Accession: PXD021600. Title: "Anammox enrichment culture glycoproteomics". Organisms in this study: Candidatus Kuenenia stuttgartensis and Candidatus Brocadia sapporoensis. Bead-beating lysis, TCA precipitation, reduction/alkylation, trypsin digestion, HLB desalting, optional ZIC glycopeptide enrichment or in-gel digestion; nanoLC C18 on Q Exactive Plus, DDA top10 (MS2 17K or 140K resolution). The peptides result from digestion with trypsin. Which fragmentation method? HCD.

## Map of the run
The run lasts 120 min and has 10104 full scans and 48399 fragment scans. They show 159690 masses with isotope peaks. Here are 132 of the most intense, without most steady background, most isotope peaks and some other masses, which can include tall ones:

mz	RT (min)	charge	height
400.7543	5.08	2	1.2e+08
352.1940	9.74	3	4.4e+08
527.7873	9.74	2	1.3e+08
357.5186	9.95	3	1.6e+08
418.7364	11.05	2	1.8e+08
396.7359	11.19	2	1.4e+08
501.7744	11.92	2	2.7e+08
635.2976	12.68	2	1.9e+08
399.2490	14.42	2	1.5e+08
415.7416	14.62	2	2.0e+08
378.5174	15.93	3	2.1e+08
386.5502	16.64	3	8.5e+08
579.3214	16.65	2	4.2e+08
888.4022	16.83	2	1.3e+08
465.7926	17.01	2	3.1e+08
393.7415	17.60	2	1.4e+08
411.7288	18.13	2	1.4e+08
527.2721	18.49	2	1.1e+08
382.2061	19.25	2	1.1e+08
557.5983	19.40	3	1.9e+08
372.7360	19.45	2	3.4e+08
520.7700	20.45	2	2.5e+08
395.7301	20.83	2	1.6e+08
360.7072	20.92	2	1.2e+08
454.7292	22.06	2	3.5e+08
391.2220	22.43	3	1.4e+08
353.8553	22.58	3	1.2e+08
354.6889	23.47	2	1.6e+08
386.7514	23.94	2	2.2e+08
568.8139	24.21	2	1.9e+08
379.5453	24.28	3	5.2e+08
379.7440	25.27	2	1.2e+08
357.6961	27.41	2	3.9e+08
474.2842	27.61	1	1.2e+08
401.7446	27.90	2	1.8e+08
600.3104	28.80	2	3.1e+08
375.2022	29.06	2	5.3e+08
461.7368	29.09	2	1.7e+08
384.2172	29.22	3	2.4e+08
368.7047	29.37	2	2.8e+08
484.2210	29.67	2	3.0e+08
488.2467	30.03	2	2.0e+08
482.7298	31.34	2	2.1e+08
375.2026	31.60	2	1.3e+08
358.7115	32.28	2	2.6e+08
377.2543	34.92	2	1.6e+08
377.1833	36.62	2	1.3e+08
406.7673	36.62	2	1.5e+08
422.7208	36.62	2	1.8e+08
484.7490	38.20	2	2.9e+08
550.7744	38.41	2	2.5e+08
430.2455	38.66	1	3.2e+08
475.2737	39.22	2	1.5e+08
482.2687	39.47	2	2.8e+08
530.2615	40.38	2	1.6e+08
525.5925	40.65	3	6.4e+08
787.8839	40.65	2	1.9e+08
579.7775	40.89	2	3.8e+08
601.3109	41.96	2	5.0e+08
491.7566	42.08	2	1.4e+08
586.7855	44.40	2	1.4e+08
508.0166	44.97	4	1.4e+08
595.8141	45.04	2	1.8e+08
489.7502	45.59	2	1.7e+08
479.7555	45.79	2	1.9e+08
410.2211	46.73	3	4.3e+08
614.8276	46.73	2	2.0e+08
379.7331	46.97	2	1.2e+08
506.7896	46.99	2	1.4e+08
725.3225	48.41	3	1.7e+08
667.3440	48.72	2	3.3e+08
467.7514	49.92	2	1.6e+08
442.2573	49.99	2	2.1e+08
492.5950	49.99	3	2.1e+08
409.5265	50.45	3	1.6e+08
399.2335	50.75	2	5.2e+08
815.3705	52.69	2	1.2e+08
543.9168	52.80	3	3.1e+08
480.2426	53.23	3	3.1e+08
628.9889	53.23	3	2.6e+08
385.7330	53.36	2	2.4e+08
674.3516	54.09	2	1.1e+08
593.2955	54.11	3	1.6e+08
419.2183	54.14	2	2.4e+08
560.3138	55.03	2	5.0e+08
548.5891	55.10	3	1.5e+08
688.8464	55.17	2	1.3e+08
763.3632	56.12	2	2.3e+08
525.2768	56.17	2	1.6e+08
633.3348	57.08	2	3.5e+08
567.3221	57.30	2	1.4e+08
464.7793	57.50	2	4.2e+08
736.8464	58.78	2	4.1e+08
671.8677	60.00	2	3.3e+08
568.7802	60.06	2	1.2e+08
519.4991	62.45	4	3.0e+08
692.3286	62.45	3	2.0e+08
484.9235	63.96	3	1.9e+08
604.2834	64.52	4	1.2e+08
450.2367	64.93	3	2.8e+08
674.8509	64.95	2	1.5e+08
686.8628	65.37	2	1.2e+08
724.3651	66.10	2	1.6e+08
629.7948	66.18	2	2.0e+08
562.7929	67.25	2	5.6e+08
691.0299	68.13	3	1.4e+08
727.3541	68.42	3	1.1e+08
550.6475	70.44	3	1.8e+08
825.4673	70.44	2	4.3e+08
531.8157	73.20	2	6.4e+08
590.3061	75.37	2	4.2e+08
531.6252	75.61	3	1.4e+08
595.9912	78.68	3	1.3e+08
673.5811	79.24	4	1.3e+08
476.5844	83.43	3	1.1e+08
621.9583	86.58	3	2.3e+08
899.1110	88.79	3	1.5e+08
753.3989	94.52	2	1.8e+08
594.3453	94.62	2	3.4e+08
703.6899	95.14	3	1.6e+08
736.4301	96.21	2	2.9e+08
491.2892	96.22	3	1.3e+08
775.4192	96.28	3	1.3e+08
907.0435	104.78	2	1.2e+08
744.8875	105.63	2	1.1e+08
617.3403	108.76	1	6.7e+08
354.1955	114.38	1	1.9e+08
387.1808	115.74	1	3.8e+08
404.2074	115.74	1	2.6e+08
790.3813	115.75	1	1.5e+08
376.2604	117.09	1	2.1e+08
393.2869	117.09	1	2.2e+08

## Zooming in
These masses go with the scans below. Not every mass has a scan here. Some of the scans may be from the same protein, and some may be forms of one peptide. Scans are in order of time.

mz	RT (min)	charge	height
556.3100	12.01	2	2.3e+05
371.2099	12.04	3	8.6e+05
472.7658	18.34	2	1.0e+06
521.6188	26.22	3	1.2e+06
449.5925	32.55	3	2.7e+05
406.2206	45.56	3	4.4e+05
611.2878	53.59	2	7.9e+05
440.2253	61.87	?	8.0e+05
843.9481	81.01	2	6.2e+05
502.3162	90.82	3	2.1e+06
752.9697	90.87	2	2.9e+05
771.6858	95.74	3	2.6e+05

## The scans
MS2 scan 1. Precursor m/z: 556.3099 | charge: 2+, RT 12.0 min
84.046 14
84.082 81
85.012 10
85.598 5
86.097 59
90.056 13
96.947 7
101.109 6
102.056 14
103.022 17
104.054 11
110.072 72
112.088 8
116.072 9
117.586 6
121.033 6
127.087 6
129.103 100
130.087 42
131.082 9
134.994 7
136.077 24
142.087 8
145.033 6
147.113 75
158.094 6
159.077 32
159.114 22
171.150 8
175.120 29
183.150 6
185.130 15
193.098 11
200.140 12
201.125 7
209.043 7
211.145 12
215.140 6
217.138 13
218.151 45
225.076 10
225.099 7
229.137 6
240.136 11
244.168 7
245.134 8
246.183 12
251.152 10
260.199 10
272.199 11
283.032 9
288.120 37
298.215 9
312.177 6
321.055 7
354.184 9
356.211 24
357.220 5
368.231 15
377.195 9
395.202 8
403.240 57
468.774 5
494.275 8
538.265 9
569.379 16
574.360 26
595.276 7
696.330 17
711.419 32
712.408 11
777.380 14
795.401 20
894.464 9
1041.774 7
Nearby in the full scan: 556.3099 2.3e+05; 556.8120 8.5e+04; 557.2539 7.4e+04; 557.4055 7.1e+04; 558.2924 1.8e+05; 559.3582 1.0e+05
Ions assigned: 147.113 y1, 218.151 y2, 574.360 y6, 711.419 y7, 356.211 y7^2+, 159.077 b2, 288.120 b3, 538.265 b5, 595.276 b6, 696.330 b7, 795.401 b8, 894.464 b9, 129.103 y1-18, 130.087 y1-17, 200.140 y2-18, 201.125 y2-17, 777.380 b8-18, 131.082 a2, 251.152 IH internal, 395.202 HGTV internal, 84.046 imm(E-18), 84.082 imm(K-17), 86.097 imm(L/I), 101.109 imm(K), 102.056 imm(E), 110.072 imm(H)
First choice: TGEIHGTVVAK
Confidence: near certain, 99%
Source protein: Exported protein (KsCSTR_42090, Q1PXH4, Kuenenia stuttgartiensis)

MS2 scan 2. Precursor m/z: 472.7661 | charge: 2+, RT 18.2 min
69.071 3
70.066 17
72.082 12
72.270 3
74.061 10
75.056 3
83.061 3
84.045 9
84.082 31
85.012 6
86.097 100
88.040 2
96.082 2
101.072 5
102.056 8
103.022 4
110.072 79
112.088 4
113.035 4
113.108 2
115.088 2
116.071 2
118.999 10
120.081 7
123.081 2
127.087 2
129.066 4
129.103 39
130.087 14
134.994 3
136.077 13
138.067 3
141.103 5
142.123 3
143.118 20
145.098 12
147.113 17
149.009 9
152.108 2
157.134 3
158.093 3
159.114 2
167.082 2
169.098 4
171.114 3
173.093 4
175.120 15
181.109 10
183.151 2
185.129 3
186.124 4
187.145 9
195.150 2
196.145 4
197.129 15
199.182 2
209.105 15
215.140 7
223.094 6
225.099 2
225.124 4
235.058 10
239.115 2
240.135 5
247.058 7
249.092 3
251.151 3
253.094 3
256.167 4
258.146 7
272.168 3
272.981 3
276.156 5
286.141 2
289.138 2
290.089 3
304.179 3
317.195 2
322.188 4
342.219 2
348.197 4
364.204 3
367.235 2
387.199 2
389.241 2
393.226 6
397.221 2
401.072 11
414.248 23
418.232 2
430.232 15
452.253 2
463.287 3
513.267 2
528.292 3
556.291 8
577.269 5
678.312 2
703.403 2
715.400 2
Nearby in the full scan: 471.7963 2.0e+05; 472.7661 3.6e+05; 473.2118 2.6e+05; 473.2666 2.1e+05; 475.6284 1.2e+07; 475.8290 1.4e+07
Ions assigned: 147.113 y1, 276.156 y2, 389.241 y3, 209.105 b2, 322.188 b3, 393.226 b4, 556.291 b5, 129.103 y1-18, 130.087 y1-17, 258.146 y2-18, 304.179 b3-18, 181.109 a2, 528.292 a5, 256.167 AIA internal, 84.045 imm(E-18), 84.082 imm(K-17), 86.097 imm(L/I), 102.056 imm(E), 110.072 imm(H), 136.077 imm(Y)
First choice: HAIAYIEK
Confidence: near certain, 99%
Source protein: Exported protein (KsCSTR_42090, Q1PXH4, Kuenenia stuttgartiensis)

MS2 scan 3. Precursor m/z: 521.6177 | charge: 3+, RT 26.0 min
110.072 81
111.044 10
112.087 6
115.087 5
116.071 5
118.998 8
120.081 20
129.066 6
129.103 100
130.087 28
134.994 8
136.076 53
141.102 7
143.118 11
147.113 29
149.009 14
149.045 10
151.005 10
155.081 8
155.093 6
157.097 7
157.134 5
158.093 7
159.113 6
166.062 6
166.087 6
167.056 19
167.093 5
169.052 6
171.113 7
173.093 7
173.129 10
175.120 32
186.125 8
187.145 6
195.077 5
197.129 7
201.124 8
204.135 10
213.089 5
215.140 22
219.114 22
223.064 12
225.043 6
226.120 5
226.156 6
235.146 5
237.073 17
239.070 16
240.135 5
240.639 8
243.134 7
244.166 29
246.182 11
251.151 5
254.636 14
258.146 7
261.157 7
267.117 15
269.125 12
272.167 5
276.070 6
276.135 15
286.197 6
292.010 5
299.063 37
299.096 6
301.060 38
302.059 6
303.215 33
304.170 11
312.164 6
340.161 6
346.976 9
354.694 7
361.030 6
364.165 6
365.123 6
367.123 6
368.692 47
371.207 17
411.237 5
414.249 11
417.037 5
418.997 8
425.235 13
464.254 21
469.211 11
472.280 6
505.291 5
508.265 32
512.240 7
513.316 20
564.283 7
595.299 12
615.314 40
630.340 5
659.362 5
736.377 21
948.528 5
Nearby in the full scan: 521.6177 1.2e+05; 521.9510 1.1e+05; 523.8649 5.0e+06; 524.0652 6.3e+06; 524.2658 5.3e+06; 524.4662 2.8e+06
Ions assigned: 147.113 y1, 615.314 y6, 371.207 b3, 508.265 b4, 254.636 b4^2+, 304.170 b5^2+, 736.377 b6, 368.692 b6^2+, 425.235 b7^2+, 948.528 b8, 129.103 y1-18, 130.087 y1-17, 258.146 y2-18, 269.125 PGN internal, 340.161 PGNA internal, 110.072 imm(H), 112.087 imm(R-17)
First choice: RVDHVEIVPGNAEK
Confidence: near certain, 99%
Source protein: Putative Lactoylglutathione lyase (gloA_1, A0A2C9CF55, Kuenenia stuttgartiensis)

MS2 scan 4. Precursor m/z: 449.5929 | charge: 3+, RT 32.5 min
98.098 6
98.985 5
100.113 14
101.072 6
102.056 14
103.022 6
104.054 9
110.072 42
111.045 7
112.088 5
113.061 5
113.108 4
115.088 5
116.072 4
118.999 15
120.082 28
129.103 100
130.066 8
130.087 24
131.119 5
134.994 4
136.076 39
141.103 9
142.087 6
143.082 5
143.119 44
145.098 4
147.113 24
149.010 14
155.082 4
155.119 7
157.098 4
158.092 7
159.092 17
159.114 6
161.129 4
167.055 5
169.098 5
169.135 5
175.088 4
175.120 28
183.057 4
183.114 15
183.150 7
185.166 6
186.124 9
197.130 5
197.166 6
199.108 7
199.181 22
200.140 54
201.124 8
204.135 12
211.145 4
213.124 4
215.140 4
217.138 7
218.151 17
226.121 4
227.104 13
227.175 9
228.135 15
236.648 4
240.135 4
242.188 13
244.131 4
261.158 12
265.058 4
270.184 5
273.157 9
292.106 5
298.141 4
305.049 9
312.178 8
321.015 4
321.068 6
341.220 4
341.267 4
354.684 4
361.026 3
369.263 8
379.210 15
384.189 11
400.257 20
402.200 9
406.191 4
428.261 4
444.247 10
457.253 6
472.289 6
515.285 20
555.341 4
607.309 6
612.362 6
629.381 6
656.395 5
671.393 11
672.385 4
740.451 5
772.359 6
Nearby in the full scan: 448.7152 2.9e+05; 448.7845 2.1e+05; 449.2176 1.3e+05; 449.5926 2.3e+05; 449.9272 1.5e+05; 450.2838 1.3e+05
Ions assigned: 147.113 y1, 218.151 y2, 444.247 y4, 607.309 y5, 369.263 b3, 555.341 b4, 612.362 b5, 740.451 b6, 129.103 y1-18, 130.087 y1-17, 200.140 y2-18, 201.124 y2-17, 341.267 a3, 102.056 imm(E), 112.088 imm(R-17), 136.076 imm(Y), 159.092 imm(W)
First choice: RVLWGKYPEAK
Confidence: near certain, 99%
Source protein: Exported protein (KsCSTR_42090, Q1PXH4, Kuenenia stuttgartiensis)

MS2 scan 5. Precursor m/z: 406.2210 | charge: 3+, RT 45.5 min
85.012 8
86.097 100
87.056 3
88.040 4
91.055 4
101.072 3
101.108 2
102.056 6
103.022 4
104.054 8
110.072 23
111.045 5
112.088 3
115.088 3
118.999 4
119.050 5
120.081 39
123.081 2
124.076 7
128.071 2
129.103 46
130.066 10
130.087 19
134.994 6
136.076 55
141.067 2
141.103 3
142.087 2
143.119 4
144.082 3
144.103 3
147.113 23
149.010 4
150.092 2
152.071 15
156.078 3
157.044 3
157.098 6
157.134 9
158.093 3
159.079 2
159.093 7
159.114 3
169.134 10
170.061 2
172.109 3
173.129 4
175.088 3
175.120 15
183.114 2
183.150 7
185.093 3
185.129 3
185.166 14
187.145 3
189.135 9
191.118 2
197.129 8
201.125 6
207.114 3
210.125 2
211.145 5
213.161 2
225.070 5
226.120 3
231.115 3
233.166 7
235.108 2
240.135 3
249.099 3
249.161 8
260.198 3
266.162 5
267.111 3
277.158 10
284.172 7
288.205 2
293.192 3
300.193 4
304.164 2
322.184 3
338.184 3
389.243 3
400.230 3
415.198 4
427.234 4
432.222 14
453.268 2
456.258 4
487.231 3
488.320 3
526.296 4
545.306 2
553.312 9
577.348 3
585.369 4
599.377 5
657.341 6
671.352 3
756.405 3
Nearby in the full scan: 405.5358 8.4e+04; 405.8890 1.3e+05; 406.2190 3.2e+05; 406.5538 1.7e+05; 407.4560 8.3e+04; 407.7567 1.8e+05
Ions assigned: 147.113 y1, 284.172 y2, 207.114 y3^2+, 526.296 y4, 657.341 y5, 756.405 y6, 427.234 y7^2+, 277.158 b2, 129.103 y1-18, 130.087 y1-17, 266.162 y2-18, 249.161 a2, 86.097 imm(L/I), 101.108 imm(K), 102.056 imm(E), 104.054 imm(M), 110.072 imm(H), 136.076 imm(Y)
First choice: YLSPVMLEHK
Confidence: near certain, 99%
Source protein: Tetratricopeptide repeat protein (KsCSTR_05570, A0A2C9CEW8, Kuenenia stuttgartiensis)

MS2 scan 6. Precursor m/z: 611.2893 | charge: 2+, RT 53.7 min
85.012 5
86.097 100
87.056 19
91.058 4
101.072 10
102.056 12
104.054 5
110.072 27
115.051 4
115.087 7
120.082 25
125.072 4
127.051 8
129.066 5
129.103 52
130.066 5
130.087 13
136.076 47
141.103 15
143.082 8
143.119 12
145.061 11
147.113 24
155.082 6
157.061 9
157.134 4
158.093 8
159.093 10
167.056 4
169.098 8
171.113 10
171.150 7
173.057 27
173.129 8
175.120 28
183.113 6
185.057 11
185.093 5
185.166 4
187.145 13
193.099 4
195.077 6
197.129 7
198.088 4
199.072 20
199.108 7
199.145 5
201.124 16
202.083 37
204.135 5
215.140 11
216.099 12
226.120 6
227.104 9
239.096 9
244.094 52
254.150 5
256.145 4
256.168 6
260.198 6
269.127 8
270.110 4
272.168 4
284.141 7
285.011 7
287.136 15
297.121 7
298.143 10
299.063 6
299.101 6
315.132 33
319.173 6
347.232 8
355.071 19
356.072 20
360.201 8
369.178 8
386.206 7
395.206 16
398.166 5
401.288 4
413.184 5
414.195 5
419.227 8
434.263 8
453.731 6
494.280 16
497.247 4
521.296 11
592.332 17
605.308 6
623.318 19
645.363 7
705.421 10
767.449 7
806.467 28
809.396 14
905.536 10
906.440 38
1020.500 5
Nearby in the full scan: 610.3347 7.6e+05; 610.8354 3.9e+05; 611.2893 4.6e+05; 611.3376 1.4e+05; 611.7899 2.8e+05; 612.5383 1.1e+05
Ions assigned: 175.120 y1, 395.206 y3, 494.280 y4, 623.318 y5, 809.396 y6, 906.440 y7, 453.731 y7^2+, 1020.500 y8, 202.083 b2, 413.184 b4, 158.093 y1-17, 605.308 y5-18, 185.057 b2-17, 299.101 b3-17, 87.056 imm(N), 102.056 imm(E), 136.076 imm(Y), 159.093 imm(W)
First choice: SNNPWEVGYR
Confidence: near certain, 99%
Source protein: Putative Lactoylglutathione lyase (gloA_1, A0A2C9CF55, Kuenenia stuttgartiensis)

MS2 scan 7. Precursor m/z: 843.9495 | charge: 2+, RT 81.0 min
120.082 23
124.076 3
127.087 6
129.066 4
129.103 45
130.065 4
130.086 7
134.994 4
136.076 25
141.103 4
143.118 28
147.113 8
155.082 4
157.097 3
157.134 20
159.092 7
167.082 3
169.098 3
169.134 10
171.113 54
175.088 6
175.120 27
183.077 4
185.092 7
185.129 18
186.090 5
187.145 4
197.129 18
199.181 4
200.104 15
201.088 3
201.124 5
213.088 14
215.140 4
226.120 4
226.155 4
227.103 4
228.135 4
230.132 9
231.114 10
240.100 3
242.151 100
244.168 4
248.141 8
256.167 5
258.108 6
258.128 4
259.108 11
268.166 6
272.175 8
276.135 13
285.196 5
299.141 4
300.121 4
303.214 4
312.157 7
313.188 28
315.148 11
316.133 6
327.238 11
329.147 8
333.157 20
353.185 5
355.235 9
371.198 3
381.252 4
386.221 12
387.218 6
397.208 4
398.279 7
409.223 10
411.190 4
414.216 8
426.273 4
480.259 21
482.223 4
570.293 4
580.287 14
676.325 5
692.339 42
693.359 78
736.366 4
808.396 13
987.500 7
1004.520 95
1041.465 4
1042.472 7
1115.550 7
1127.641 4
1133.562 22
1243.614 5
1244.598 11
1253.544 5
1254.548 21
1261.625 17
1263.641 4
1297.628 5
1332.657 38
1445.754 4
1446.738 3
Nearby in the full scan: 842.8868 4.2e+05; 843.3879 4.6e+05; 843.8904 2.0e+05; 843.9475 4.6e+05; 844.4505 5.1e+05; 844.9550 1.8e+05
Ions assigned: 175.120 y1, 409.223 y3, 580.287 y5, 808.396 y7, 1004.520 y9, 1133.562 y10, 1261.625 y11, 1332.657 y12, 1445.754 y13, 171.113 b2, 242.151 b3, 355.235 b4, 426.273 b5, 987.500 y9-17, 1115.550 y10-18, 1243.614 y11-18, 1244.598 y11-17, 143.118 a2, 327.238 a4, 398.279 a5, 157.134 IA-28 internal, 169.134 PV-28 internal, 185.129 IA internal, 197.129 PV internal, 200.104 AQ internal, 227.103 EP internal, 240.100 QE-18 internal, 256.167 AIA internal, 258.108 QE internal, 312.157 PVD internal, 313.188 IAQ internal, 329.147 AQE internal, 120.082 imm(F)
First choice: GIAIAQEPVDLGNSFR
Confidence: near certain, 99%
Source protein: Putative Lactoylglutathione lyase (gloA_1, A0A2C9CF55, Kuenenia stuttgartiensis)

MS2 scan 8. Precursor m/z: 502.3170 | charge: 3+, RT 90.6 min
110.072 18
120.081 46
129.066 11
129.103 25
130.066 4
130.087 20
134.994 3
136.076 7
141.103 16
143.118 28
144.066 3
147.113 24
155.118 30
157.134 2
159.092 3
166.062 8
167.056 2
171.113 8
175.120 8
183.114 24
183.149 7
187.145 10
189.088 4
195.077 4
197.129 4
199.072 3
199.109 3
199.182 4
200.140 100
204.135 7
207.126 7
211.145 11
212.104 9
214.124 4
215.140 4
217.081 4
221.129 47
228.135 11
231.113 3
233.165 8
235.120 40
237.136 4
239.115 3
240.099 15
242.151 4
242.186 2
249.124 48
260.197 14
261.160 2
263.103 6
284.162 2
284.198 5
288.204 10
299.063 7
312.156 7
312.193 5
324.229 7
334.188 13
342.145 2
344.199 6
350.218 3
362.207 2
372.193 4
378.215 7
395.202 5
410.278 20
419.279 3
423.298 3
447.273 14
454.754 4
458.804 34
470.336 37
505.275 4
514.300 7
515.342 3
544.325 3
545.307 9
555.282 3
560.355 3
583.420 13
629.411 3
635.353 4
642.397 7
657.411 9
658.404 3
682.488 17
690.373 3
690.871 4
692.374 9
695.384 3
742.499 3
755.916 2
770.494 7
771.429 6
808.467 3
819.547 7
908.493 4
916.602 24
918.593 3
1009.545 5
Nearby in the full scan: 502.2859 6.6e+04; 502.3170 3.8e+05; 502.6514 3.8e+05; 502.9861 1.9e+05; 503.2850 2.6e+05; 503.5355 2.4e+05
Ions assigned: 147.113 y1, 260.197 y2, 187.145 y3^2+, 470.336 y4, 583.420 y5, 682.488 y6, 819.547 y7, 410.278 y7^2+, 916.602 y8, 458.804 y8^2+, 515.342 y9^2+, 228.135 b2, 129.103 y1-18, 130.087 y1-17, 242.186 y2-18, 312.156 b3-17, 200.140 a2, 324.229 LPL internal, 334.188 PHV internal, 344.199 ITF-18 internal, 350.218 HVL internal, 362.207 ITF internal, 423.298 VLPL internal, 447.273 IPHV internal, 544.325 PHVLP internal, 657.411 PHVLPL internal, 110.072 imm(H), 120.081 imm(F)
First choice: NITFIPHVLPLLK
Confidence: near certain, 99%
Source protein: Exported protein (KsCSTR_42090, Q1PXH4, Kuenenia stuttgartiensis)

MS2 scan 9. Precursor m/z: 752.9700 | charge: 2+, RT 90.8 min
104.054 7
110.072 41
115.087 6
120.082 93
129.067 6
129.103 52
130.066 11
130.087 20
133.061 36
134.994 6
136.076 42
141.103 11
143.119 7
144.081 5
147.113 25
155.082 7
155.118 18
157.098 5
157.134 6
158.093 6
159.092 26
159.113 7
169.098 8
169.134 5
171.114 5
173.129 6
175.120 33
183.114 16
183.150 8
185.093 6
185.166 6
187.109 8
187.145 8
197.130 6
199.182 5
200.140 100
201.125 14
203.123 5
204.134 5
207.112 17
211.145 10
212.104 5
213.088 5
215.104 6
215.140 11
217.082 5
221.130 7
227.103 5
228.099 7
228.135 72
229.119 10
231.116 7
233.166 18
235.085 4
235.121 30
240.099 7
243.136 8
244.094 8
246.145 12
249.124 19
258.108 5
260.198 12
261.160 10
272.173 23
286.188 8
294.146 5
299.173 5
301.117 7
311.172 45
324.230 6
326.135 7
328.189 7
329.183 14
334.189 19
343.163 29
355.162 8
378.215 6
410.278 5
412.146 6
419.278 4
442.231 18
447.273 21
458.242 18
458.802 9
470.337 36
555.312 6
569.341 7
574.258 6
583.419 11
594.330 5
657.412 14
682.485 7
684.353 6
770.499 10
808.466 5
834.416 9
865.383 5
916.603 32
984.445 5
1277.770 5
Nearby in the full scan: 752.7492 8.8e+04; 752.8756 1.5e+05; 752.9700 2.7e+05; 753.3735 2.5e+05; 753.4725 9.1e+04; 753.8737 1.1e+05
Same neutral mass as scan 8, at another charge and at about the same time. Recurring here: scan 8's y1, y2, y4, y5, y6, y7^2+, y8 and y8^2+.
Ions assigned: 147.113 y1, 260.198 y2, 470.337 y4, 583.419 y5, 682.485 y6, 410.278 y7^2+, 916.603 y8, 458.802 y8^2+, 228.135 b2, 329.183 b3, 129.103 y1-18, 130.087 y1-17, 311.172 b3-18, 458.242 b4-18, 200.140 a2, 324.230 LPL internal, 334.189 PHV internal, 447.273 IPHV internal, 657.412 PHVLPL internal, 110.072 imm(H), 120.082 imm(F)
First choice: NITFIPHVLPLLK
Confidence: near certain, 99%
Source protein: Exported protein (KsCSTR_42090, Q1PXH4, Kuenenia stuttgartiensis)

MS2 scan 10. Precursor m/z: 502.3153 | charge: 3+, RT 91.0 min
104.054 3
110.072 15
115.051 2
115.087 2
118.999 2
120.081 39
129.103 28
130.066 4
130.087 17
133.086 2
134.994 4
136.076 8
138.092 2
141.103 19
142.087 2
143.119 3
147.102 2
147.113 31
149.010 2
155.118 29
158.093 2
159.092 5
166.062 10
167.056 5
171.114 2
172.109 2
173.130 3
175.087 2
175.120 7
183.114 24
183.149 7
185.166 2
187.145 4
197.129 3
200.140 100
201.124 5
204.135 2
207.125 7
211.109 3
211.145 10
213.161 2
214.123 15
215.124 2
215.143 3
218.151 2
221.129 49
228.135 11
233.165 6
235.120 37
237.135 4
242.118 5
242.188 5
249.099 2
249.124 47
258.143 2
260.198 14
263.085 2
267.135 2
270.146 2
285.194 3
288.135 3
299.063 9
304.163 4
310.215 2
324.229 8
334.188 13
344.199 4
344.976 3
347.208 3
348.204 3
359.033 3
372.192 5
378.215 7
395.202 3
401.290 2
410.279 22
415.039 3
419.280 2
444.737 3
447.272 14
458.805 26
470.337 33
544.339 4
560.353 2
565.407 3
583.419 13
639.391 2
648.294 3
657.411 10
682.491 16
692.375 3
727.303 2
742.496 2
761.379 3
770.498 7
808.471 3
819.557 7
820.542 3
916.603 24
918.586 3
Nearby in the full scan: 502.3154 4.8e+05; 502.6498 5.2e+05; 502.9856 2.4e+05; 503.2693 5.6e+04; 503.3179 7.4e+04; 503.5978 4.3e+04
The same neutral mass as scan 9, at another charge and at about the same time. The peaks in common include that scan's y1, y2, y4, y5, y6, y7^2+, y8 and y8^2+.
Ions assigned: 147.113 y1, 260.198 y2, 187.145 y3^2+, 470.337 y4, 583.419 y5, 682.491 y6, 819.557 y7, 410.279 y7^2+, 916.603 y8, 458.805 y8^2+, 228.135 b2, 129.103 y1-18, 130.087 y1-17, 242.188 y2-18, 211.109 b2-17, 200.140 a2, 183.149 IP-28 internal, 185.166 VL-28 internal, 207.125 PH-28 internal, 211.145 IP internal, 213.161 VL internal, 221.129 TF-28 internal, 235.120 PH internal, 237.135 HV internal, 249.124 TF internal, 310.215 VLP internal, 324.229 LPL internal, 334.188 PHV internal, 348.204 IPH internal, 447.272 IPHV internal, 657.411 PHVLPL internal, 110.072 imm(H), 120.081 imm(F)
First choice: NITFIPHVLPLLK
Confidence: near certain, 99%
Source protein: Exported protein (KsCSTR_42090, Q1PXH4, Kuenenia stuttgartiensis)

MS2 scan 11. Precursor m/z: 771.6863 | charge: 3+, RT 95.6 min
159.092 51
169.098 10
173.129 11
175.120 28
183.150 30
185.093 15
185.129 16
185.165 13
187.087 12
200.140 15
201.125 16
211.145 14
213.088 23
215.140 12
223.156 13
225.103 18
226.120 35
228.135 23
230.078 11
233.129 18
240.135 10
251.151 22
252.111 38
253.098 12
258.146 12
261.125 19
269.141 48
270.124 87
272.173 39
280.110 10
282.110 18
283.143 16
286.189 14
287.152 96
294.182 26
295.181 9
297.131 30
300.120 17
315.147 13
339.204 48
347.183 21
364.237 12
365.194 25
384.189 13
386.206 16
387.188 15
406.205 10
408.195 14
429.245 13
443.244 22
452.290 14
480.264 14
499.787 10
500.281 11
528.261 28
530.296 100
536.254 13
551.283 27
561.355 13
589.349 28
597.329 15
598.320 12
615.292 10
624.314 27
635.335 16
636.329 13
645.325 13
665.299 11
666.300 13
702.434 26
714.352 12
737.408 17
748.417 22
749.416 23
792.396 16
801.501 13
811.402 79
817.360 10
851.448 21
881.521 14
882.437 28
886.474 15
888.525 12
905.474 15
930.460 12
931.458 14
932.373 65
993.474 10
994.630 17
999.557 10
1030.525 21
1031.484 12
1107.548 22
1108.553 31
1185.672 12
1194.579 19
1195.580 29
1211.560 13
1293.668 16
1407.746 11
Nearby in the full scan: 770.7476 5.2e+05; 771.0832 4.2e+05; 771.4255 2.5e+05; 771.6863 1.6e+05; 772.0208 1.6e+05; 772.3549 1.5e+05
Ions assigned: 294.182 y2, 480.264 y3, 624.314 y5, 737.408 y6, 851.448 y7, 1211.560 y10, 1031.484 y18^2+, 252.111 b2, 365.194 b3, 528.261 b4, 615.292 b5, 817.360 b7, 932.373 b8, 347.183 b3-18, 159.092 imm(W)
First choice: HNIYSSDDVADNMNLGSWFK
Confidence: near certain, 99%
Source protein: Exported protein (KsCSTR_42090, Q1PXH4, Kuenenia stuttgartiensis)
Probably co-isolated: QWPIQLHLVSPQAPYFQEK, charge 3, m/z 770.41; its peaks: 315.147 b2, 551.283 y4, 714.352 y5, 811.402 y6, 882.437 y7, 1107.548 y9

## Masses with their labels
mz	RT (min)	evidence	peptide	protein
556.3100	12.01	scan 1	TGEIHGTVVAK	Exported protein (Q1PXH4)
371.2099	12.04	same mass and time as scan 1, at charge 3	TGEIHGTVVAK	Exported protein (Q1PXH4)
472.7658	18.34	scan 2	HAIAYIEK	Exported protein (Q1PXH4)
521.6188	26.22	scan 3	RVDHVEIVPGNAEK	Putative Lactoylglutathione lyase (A0A2C9CF55)
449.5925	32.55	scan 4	RVLWGKYPEAK	Exported protein (Q1PXH4)
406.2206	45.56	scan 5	YLSPVMLEHK	Tetratricopeptide repeat protein (A0A2C9CEW8)
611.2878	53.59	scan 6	SNNPWEVGYR	Putative Lactoylglutathione lyase (A0A2C9CF55)
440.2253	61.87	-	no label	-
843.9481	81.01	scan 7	GIAIAQEPVDLGNSFR	Putative Lactoylglutathione lyase (A0A2C9CF55)
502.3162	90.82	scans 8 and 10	NITFIPHVLPLLK	Exported protein (Q1PXH4)
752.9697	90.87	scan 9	NITFIPHVLPLLK	Exported protein (Q1PXH4)
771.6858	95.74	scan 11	HNIYSSDDVADNMNLGSWFK	Exported protein (Q1PXH4)

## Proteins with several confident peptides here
- Scans 1, 2, 4, 8, 9, 10 and 11: 5 peptides of Exported protein (KsCSTR_42090, Q1PXH4, Kuenenia stuttgartiensis). These scans cover residues 38-48, 55-62, 80-92, 106-125 and 190-200 of its 219 residues.
- Scans 3, 6 and 7: 3 peptides of Putative Lactoylglutathione lyase (gloA_1, A0A2C9CF55, Kuenenia stuttgartiensis). These scans cover residues 5-18, 67-76 and 96-111 of its 128 residues.